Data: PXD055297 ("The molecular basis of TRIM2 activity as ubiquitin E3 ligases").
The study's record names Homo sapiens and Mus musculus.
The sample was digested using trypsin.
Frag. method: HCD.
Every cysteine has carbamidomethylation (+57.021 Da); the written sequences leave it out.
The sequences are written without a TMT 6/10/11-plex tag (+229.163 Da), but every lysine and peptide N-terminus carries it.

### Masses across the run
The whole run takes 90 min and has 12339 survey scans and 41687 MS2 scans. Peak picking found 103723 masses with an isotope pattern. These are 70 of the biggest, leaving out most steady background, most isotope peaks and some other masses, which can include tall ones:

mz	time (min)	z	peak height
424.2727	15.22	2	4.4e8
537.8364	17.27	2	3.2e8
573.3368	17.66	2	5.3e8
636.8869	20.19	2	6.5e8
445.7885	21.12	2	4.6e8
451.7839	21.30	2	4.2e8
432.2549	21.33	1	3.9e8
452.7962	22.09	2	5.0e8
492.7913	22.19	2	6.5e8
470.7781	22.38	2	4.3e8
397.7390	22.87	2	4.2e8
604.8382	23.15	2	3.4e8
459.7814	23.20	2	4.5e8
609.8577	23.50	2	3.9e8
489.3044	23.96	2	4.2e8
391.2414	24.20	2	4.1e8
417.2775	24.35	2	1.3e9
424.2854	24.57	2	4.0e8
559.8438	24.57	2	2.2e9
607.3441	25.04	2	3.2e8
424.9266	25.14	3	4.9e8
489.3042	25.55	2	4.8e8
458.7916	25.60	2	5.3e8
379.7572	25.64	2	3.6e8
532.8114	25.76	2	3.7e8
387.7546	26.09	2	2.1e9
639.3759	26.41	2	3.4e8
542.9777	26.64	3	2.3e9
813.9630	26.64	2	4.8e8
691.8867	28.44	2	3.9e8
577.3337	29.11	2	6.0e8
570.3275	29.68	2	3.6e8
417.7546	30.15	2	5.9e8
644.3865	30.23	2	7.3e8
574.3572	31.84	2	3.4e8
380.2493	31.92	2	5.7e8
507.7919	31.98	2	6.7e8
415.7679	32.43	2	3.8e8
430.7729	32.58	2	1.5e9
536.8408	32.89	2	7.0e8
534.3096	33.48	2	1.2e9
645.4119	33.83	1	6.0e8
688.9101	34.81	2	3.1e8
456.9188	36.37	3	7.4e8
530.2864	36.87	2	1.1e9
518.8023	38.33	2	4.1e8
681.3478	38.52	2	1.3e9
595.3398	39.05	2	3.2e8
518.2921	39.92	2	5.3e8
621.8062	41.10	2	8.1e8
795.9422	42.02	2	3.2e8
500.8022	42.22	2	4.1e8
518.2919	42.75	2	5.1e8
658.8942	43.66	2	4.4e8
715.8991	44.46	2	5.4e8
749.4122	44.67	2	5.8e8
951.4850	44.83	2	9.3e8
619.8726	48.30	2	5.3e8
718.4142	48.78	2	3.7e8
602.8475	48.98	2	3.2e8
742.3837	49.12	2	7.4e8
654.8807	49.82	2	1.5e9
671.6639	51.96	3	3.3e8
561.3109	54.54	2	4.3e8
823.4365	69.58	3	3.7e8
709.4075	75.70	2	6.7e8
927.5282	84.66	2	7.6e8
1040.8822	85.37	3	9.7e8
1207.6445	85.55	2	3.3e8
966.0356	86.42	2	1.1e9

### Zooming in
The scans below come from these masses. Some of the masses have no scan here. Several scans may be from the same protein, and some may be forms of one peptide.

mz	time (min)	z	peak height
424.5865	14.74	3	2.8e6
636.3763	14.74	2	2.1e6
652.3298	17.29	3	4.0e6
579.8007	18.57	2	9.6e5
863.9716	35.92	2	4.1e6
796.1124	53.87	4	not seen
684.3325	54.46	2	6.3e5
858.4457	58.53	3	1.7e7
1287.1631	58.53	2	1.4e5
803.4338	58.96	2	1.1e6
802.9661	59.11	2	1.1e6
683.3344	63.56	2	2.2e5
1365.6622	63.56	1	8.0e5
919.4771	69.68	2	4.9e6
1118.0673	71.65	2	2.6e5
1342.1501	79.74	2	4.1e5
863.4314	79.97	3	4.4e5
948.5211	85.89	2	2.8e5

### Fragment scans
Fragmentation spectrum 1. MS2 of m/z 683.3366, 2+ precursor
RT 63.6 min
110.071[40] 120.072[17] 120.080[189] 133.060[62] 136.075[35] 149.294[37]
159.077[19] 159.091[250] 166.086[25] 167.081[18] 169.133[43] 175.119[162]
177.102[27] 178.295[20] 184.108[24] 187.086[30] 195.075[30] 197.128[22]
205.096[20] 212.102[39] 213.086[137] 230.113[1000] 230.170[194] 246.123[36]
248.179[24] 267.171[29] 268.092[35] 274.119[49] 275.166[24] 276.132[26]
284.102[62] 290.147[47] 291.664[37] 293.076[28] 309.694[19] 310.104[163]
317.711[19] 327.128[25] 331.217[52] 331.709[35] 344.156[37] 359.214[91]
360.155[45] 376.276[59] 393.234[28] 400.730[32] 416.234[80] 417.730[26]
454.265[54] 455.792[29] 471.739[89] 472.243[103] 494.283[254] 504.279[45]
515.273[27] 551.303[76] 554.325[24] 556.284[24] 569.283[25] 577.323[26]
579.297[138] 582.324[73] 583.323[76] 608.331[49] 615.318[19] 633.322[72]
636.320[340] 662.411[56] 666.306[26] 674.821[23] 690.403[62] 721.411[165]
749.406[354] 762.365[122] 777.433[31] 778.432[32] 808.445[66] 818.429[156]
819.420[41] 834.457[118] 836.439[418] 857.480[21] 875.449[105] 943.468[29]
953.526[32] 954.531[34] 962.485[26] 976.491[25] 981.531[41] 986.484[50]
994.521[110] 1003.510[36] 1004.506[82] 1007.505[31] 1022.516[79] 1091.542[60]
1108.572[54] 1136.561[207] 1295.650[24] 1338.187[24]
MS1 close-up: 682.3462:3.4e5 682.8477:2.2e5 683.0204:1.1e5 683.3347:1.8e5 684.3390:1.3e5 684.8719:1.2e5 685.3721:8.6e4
Rank 1: EGYGLSWNPN - 99%
Ion assignments:
mz,ion
133.060,y1
136.075,Y immonium
159.091,W immonium
212.102,y2-H2O
213.086,y2-NH3
230.113,y2
230.170,cleaved tag
246.123,int. SW-CO
274.119,int. SW
327.128,y3-NH3
331.217,a1
344.156,y3
359.214,b1
416.234,b2
551.303,a3
579.297,b3
636.320,b4
674.821,precursor-NH3++
721.411,a5
749.406,b5
808.445,a6
818.429,b6-H2O
836.439,b6
994.521,a7
1004.506,b7-H2O
1022.516,b7
1136.561,b8

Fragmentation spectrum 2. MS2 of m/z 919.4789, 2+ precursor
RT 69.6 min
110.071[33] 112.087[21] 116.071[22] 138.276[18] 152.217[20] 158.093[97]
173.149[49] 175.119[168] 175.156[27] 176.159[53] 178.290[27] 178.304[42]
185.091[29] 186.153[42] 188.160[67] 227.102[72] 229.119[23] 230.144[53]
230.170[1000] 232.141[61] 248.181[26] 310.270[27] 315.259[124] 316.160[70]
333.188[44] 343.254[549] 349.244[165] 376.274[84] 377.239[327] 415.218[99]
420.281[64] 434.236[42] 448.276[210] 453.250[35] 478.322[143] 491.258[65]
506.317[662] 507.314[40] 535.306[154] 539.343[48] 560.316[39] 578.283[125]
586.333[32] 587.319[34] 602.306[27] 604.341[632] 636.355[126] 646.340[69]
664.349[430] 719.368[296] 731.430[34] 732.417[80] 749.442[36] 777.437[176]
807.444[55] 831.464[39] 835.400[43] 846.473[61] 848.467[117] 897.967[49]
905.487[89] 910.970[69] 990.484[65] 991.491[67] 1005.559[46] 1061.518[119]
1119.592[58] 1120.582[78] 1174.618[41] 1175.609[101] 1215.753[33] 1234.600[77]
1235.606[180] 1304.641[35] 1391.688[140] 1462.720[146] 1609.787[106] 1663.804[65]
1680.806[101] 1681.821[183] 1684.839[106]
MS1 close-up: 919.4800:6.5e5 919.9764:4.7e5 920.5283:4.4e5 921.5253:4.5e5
Rank 1: FASEIAGVDDLGTTGR - 99%
Ion assignments:
mz,ion
112.087,R-NH3 immonium
158.093,y1-NH3
175.119,y1
229.119,int. DL
230.170,cleaved tag
232.141,y2
316.160,y3-NH3
333.188,y3
349.244,a1
377.239,b1
420.281,a2
434.236,y4
448.276,b2
491.258,y5
507.314,a3
535.306,b3
586.333,y6-H2O
587.319,y6-NH3
604.341,y6
636.355,a4
646.340,b4-H2O
664.349,b4
719.368,y7
749.442,a5
777.437,b5
848.467,b6
905.487,b7
910.970,precursor-NH3++
990.484,y10
991.491,y10 M+1
1061.518,y11
1119.592,b9
1174.618,y12
1234.600,b10

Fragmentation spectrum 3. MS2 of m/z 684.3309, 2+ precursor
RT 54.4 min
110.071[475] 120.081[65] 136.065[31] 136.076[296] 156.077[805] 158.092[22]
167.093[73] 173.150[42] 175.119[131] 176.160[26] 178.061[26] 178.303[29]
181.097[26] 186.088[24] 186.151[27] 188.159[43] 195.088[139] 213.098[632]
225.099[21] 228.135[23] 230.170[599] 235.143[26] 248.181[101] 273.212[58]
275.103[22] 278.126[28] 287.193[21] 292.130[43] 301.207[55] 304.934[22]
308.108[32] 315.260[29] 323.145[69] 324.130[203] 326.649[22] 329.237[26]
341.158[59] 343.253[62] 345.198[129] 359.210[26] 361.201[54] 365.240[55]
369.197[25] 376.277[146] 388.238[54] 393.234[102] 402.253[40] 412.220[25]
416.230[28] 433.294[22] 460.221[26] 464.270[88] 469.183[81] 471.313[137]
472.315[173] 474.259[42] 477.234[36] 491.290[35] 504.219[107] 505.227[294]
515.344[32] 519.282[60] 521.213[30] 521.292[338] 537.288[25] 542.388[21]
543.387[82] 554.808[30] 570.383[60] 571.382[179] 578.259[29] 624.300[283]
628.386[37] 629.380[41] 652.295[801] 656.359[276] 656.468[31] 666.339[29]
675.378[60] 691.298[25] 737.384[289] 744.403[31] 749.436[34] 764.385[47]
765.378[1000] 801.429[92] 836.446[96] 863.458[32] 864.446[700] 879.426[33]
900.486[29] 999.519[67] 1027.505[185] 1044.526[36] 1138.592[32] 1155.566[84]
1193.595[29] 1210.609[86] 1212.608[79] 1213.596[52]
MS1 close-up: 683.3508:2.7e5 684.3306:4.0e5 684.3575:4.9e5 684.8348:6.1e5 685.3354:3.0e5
Rank 1: DCFIVYQGH - 99%
Ion assignments:
mz,ion
110.071,H immonium
120.081,F immonium
136.076,Y immonium
156.077,y1
158.092,int. QG-CO
186.088,int. QG
195.088,y2-H2O
213.098,y2
230.170,cleaved tag
292.130,int. YQ
308.108,int. CF
323.145,y3-H2O
324.130,y3-NH3
341.158,y3
345.198,b1
477.234,a2
504.219,y4
505.227,b2
624.300,a3
652.295,b3
737.384,a4
765.378,b4
864.446,b5
999.519,a6
1027.505,b6
1155.566,b7
1212.608,b8

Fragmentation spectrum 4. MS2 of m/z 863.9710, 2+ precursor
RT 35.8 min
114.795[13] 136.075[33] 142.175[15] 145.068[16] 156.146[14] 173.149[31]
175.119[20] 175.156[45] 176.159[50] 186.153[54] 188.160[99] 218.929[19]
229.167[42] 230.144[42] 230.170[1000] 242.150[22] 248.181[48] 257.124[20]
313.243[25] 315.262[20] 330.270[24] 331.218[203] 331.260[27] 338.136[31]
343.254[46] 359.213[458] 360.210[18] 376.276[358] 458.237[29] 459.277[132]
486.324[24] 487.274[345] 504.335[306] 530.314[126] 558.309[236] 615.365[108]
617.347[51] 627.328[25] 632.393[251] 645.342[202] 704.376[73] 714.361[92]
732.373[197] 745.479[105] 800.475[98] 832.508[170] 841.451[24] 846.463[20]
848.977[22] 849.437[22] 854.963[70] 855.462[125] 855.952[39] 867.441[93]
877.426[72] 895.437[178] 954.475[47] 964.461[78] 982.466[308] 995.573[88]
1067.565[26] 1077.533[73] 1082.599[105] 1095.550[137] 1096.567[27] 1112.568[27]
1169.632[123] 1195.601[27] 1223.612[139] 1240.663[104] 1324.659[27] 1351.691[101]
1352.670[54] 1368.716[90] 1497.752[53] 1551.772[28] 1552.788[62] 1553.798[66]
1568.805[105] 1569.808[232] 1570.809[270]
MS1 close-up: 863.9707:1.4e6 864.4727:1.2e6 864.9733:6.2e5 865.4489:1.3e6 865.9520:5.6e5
Rank 1: EQASSYSLQQK - 99%
Ion assignments:
mz,ion
136.075,Y immonium
230.170,cleaved tag
242.150,int. LQ
257.124,int. QQ
331.218,a1
338.136,int. SSY
359.213,b1
376.276,y1
459.277,a2
486.324,y2-H2O
487.274,b2
504.335,y2
530.314,a3
558.309,b3
615.365,y3-NH3
617.347,a4
627.328,b4-H2O
632.393,y3
645.342,b4
704.376,a5
714.361,b5-H2O
732.373,b5
745.479,y4
832.508,y5
854.963,precursor-H2O++
855.462,precursor-NH3++
867.441,a6
877.426,b6-H2O
895.437,b6
954.475,a7
964.461,b7-H2O
982.466,b7
995.573,y6
1067.565,a8
1077.533,b8-H2O
1082.599,y7
1095.550,b8
1169.632,y8
1223.612,b9

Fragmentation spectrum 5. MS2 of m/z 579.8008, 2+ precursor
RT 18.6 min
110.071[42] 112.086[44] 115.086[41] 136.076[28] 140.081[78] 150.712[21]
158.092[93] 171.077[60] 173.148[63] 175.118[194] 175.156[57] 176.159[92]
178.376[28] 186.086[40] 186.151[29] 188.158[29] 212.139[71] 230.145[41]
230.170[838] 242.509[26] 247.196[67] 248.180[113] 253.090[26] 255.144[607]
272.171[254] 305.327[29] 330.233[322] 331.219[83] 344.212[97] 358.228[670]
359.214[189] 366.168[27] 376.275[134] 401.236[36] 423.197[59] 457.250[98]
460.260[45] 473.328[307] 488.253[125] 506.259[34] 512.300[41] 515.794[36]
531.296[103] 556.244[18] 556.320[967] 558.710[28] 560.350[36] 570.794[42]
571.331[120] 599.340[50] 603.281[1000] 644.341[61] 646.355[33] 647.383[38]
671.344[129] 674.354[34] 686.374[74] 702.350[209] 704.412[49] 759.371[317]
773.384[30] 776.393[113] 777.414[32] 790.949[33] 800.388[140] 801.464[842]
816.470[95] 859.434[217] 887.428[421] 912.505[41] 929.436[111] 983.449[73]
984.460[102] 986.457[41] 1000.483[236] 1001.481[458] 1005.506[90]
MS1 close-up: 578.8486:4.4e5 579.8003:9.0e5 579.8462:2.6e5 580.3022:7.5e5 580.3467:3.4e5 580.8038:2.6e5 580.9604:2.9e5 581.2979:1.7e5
Rank 1: EEDVGQPR - 99%
Ion assignments:
mz,ion
112.086,R-NH3 immonium
158.092,y1-NH3
175.118,y1
186.086,int. GQ
230.170,cleaved tag
255.144,y2-NH3
272.171,y2
331.219,a1
359.214,b1
457.250,y4
460.260,a2
488.253,b2
556.320,y5
570.794,precursor-H2O++
603.281,b3
671.344,y6
674.354,a4
702.350,b4
759.371,b5
800.388,y7
859.434,a6
887.428,b6

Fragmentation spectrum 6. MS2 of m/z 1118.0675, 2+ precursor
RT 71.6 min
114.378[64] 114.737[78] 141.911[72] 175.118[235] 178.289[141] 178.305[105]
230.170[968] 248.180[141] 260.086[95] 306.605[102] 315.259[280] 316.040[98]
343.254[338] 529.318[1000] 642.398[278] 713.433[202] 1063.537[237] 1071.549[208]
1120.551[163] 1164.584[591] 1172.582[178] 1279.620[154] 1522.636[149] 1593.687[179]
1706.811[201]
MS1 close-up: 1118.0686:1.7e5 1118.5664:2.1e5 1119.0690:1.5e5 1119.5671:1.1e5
Rank 1: IADLANEDTPQLYVACGR - 90%
Ion assignments:
mz,ion
175.118,y1
230.170,cleaved tag
315.259,a1
343.254,b1
529.318,b3
642.398,b4
713.433,b5
1063.537,y9
1071.549,b8
1164.584,y10
1172.582,b9
1279.620,y11
1706.811,y15

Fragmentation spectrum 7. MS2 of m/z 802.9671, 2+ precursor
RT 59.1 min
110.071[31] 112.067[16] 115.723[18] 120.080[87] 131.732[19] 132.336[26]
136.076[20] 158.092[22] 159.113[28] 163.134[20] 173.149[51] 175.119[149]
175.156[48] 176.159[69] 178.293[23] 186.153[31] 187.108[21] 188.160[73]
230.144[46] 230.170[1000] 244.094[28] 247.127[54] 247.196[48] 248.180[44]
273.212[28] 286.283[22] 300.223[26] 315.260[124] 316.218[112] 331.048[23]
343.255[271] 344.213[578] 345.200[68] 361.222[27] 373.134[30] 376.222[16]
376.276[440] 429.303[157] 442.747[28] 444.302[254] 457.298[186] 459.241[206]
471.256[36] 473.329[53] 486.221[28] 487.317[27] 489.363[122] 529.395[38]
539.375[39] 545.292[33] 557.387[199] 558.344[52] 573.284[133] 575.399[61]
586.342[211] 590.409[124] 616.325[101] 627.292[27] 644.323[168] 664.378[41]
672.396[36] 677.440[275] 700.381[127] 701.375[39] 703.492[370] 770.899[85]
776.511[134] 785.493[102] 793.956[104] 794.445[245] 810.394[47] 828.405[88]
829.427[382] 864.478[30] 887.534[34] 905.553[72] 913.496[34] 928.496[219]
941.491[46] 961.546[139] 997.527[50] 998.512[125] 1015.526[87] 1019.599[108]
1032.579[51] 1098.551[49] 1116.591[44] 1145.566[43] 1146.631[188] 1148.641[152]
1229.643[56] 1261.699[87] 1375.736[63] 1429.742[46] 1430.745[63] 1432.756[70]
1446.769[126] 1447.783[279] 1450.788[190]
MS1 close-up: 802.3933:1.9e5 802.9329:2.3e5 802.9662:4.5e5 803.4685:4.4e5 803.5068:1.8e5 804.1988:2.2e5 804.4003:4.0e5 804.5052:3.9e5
Rank 1: NIENEVSTLK - 99%
Ion assignments:
mz,ion
159.113,int. VS-CO
187.108,int. VS
230.170,cleaved tag
244.094,int. EN
316.218,a1
344.213,b1
373.134,int. ENE
376.276,y1
429.303,a2
457.298,b2
486.221,int. IENE
489.363,y2
558.344,a3
586.342,b3
590.409,y3
677.440,y4
700.381,b4
776.511,y5
793.956,precursor-H2O++
829.427,b5
887.534,y6-H2O
905.553,y6
928.496,b6
997.527,b7-H2O
998.512,b7-NH3
1015.526,b7
1019.599,y7
1148.641,y8

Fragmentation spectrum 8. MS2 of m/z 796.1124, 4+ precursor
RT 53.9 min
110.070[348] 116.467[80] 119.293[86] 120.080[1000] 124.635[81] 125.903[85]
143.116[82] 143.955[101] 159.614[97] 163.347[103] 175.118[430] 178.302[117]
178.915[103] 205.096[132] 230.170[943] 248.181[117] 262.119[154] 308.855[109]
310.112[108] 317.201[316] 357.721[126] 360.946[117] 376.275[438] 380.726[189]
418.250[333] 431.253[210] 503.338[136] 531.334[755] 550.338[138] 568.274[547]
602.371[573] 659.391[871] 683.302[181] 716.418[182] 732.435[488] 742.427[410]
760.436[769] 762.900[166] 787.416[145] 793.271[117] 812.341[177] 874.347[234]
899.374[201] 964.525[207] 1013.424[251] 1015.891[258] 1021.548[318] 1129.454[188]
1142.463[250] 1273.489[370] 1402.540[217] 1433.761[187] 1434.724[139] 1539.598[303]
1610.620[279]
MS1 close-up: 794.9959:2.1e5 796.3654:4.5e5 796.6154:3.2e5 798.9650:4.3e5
Rank 1: STLAGTFGGLQGDHAHEMENSEDTYER - 99%
Ion assignments:
mz,ion
110.070,H immonium
120.080,F immonium
175.118,y1
205.096,int. FG
230.170,cleaved tag
262.119,int. FGG
310.112,int. GDH
317.201,b1
418.250,b2
503.338,a3
531.334,b3
568.274,y4
602.371,b4
659.391,b5
683.302,y5
742.427,b6-H2O
760.436,b6
812.341,y6
874.347,y14++
899.374,y7
964.525,b8
1013.424,y8
1015.891,y17-NH3++
1021.548,b9
1129.454,y20-NH3++
1142.463,y9
1273.489,y10
1402.540,y11
1434.724,b13
1539.598,y12
1610.620,y13

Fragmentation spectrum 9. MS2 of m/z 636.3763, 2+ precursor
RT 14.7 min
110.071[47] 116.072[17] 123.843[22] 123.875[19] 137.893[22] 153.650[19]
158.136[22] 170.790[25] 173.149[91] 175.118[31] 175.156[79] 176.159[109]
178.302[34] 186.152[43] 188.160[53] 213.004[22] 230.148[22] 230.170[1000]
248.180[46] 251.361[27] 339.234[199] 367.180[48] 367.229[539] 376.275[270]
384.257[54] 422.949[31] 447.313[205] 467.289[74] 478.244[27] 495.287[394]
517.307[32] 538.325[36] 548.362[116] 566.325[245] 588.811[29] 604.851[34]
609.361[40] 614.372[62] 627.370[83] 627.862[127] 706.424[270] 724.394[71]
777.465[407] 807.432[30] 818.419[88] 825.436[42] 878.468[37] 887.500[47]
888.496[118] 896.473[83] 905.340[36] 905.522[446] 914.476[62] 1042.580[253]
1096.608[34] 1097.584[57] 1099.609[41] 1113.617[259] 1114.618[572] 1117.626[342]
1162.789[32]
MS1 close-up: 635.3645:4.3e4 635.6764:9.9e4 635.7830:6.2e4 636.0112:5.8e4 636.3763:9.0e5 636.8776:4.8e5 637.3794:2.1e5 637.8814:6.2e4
Rank 1: HQAASTAK - 99%
Ion assignments:
mz,ion
110.071,H immonium
230.170,cleaved tag
339.234,a1
367.229,b1
376.275,y1
447.313,y2
467.289,a2
495.287,b2
538.325,a3
548.362,y3
566.325,b3
627.370,precursor-H2O++
627.862,precursor-NH3++
706.424,y5
724.394,b5
777.465,y6
807.432,b6-H2O
825.436,b6
878.468,b7-H2O
888.496,y7-NH3
896.473,b7
905.522,y7

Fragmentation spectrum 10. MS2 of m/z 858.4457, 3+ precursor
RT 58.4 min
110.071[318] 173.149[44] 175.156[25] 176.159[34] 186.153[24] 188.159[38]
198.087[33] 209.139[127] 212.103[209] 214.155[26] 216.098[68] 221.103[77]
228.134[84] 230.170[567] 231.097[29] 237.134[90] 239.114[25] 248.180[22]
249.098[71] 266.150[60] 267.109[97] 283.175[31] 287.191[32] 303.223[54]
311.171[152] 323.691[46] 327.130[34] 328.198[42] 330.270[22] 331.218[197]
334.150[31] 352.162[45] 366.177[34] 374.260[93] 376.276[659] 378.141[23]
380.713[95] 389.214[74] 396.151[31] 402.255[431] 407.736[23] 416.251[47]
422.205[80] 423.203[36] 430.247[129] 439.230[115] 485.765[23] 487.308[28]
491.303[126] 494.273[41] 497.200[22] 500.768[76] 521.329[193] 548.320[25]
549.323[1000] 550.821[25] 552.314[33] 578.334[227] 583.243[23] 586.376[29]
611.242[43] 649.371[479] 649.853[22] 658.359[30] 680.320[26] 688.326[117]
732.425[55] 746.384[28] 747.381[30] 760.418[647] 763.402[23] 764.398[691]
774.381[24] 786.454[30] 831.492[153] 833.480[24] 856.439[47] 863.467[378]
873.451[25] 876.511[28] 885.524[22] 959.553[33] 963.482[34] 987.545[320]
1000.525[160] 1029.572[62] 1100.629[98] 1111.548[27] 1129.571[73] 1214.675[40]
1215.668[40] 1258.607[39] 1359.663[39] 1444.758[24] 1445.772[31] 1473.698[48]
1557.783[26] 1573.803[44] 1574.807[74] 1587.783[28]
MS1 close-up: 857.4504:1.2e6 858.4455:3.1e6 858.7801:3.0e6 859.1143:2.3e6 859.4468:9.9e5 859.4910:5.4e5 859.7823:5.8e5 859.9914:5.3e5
Rank 1: TAFPNVQINTEEHVDASDK - 99%
Ion assignments:
mz,ion
110.071,H immonium
198.087,int. NT-H2O
209.139,int. HV-CO
212.103,int. PN
216.098,int. NT
228.134,int. VQ
230.170,cleaved tag
231.097,int. TE
237.134,int. HV
239.114,int. EH-CO
249.098,int. EH-H2O
267.109,int. EH
303.223,a1
311.171,int. PNV
331.218,b1
352.162,int. HVD
366.177,int. EHV
374.260,a2
376.276,y1
378.141,int. EEH-H2O
396.151,int. EEH
402.255,b2
439.230,int. PNVQ
491.303,y2
497.200,int. TEEH
500.768,y7++
521.329,a3
549.323,b3
552.314,int. PNVQI
578.334,y3
649.371,y4
732.425,a5
746.384,y5-H2O
760.418,b5
764.398,y5
863.467,y6
959.553,a7
987.545,b7
1000.525,y7
1100.629,b8
1111.548,y8-H2O
1129.571,y8
1214.675,b9
1215.668,b9 M+1
1258.607,y9
1359.663,y10
1444.758,b11
1445.772,b11 M+1
1473.698,y11
1573.803,b12
1574.807,b12 M+1

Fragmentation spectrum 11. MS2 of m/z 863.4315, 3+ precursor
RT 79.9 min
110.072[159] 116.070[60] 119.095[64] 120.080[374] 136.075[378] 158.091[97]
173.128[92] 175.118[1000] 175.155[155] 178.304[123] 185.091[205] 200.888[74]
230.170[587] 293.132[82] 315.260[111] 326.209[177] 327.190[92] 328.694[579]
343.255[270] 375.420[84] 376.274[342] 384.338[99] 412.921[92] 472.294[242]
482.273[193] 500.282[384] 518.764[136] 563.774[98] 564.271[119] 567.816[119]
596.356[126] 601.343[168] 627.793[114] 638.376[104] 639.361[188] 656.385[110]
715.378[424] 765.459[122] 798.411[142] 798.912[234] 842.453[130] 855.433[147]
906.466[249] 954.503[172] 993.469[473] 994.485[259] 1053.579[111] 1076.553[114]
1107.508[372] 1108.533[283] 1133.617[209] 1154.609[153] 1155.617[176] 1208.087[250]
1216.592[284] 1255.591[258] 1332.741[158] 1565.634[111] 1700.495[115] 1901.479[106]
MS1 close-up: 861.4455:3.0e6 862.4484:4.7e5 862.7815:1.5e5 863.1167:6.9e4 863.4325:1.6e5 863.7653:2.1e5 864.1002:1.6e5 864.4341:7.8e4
Rank 1: LEENYDNFYTVVTDRPLDR - 99%
Ion assignments:
mz,ion
120.080,F immonium
136.075,Y immonium
158.091,y1-NH3
175.118,y1
230.170,cleaved tag
315.260,a1
328.694,y5++
343.255,b1
472.294,b2
482.273,y4-H2O
500.282,y4
601.343,b3
638.376,y5-H2O
639.361,y5-NH3
656.385,y5
715.378,b4
798.411,y13++
798.912,y13++ M+1
855.433,y7-NH3
954.503,y8-NH3
993.469,b6
994.485,y16++
1053.579,y9-NH3
1107.508,b7
1154.609,y10-NH3
1155.617,y10-NH3 M+1

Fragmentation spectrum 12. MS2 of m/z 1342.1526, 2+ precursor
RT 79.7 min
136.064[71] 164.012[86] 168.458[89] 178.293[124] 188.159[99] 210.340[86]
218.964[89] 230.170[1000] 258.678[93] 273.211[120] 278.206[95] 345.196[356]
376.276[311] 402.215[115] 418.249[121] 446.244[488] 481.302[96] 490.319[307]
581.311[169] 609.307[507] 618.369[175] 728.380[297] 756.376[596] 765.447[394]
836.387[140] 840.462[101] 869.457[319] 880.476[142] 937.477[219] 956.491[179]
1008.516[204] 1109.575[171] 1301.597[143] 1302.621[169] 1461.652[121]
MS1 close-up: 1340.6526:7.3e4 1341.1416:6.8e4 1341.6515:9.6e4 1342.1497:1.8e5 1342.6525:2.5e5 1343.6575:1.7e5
Rank 1: DTYFLSSEECITAGDFQNK - 99%
Ion assignments:
mz,ion
230.170,cleaved tag
345.196,b1
376.276,y1
418.249,a2
446.244,b2
490.319,y2
581.311,a3
609.307,b3
618.369,y3
728.380,a4
756.376,b4
765.447,y4
869.457,b5
880.476,y5
956.491,b6
1008.516,y7
1109.575,y8
1301.597,b9
1461.652,b10

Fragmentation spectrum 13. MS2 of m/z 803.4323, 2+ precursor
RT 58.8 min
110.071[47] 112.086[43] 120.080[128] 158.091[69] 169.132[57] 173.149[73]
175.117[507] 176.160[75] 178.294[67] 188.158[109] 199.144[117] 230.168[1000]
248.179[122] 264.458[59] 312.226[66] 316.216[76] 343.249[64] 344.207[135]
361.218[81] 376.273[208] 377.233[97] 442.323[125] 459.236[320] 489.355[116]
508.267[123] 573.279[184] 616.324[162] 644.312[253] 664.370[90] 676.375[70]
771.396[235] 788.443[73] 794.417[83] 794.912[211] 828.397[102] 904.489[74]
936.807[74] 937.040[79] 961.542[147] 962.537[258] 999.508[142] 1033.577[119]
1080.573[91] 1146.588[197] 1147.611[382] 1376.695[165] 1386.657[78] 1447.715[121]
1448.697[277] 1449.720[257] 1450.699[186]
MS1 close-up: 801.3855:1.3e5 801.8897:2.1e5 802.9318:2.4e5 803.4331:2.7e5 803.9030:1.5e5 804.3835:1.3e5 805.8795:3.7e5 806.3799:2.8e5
Rank 1: NDNAPSIGFVSVR selected as M+1 - 99%
Ion assignments:
mz,ion
112.086,R-NH3 immonium
120.080,F immonium
158.091,y1-NH3
175.117,y1
230.168,cleaved tag
316.216,a1
344.207,b1
361.218,y3
459.236,b2
508.267,y10-NH3++
573.279,b3
616.324,a4
644.312,b4
664.370,y6
794.417,precursor-NH3++
794.912,precursor-NH3++ M+1
828.397,b6
961.542,y9
962.537,y9 M+1

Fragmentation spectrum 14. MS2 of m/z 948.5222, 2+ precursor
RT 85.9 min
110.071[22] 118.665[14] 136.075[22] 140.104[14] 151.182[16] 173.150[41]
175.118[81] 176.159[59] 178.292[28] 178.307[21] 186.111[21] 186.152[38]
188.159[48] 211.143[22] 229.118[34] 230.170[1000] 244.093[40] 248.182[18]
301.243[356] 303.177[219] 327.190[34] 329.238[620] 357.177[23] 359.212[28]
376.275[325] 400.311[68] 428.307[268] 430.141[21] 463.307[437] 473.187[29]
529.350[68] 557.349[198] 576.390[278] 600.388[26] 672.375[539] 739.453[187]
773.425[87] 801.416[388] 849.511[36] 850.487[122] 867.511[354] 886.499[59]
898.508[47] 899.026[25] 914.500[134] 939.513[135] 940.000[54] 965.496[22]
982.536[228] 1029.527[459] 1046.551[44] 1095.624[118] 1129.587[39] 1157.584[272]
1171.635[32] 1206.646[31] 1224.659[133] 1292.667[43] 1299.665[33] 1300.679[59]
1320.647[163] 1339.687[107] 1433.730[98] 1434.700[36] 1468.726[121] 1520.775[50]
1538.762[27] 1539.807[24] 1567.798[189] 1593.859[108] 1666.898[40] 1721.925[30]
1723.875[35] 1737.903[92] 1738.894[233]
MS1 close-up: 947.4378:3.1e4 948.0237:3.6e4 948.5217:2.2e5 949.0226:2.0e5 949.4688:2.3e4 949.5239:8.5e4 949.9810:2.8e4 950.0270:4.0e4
Rank 1: VVEDEIDQYLSK - 99%
Ion assignments:
mz,ion
136.075,Y immonium
229.118,int. VE
230.170,cleaved tag
244.093,int. DQ
301.243,a1
329.238,b1
357.177,int. IDQ
376.275,y1
400.311,a2
428.307,b2
463.307,y2
473.187,int. VEDE
529.350,a3
557.349,b3
576.390,y3
672.375,b4
739.453,y4
773.425,a5
801.416,b5
850.487,y5-NH3
867.511,y5
914.500,b6
939.513,precursor-H2O++
940.000,precursor-NH3++
982.536,y6
1029.527,b7
1095.624,y7
1129.587,a8
1157.584,b8
1206.646,y8-H2O
1224.659,y8
1320.647,b9
1339.687,y9
1433.730,b10
1468.726,y10
1520.775,b11
1567.798,y11

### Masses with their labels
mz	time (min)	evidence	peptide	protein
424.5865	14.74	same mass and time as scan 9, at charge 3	HQAASTAK	Ccdc51
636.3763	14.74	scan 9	HQAASTAK	Ccdc51
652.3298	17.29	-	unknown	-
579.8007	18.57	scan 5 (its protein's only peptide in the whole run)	EEDVGQPR	Mvd (rests on one peptide)
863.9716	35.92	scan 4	EQASSYSLQQK	Ccdc51
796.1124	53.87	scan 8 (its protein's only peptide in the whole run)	STLAGTFGGLQGDHAHEMENSEDTYER	Rem2 (rests on one peptide)
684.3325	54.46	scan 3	DCFIVYQGH	Ndufs1
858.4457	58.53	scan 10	TAFPNVQINTEEHVDASDK	Bpnt2
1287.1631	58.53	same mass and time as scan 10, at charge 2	TAFPNVQINTEEHVDASDK	Bpnt2
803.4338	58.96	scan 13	NDNAPSIGFVSVR selected as M+1	Pcdh17
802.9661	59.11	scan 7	NIENEVSTLK	Rock1
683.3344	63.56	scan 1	EGYGLSWNPN	Rbbp4
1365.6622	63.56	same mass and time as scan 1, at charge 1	EGYGLSWNPN	Rbbp4
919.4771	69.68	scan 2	FASEIAGVDDLGTTGR	Ndufs1
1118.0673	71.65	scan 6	IADLANEDTPQLYVACGR	Sf3b3
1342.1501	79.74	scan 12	DTYFLSSEECITAGDFQNK	Nploc4
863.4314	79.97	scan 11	LEENYDNFYTVVTDRPLDR	Pcdh17
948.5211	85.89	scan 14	VVEDEIDQYLSK	Nploc4

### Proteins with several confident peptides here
- Scans 2 and 3: 2 peptides of NADH-ubiquinone oxidoreductase 75 kDa subunit, mitochondrial (Ndufs1, Q91VD9). These scans cover residues 185-200 and 563-571 of its 727 residues.
- Scans 4 and 9: 2 peptides of Mitochondrial potassium channel (Ccdc51, Q3URS9). These scans cover residues 70-77 and 247-257 of its 406 residues.
- Scans 11 and 13: 2 peptides of Protocadherin 17 (Pcdh17, Q5HZI5). These scans cover residues 346-358 and 412-430 of its 1157 residues.
- Scans 12 and 14: 2 peptides of Nuclear protein localization protein 4 homolog (Nploc4, P60670). These scans cover residues 105-116 and 332-350 of its 608 residues.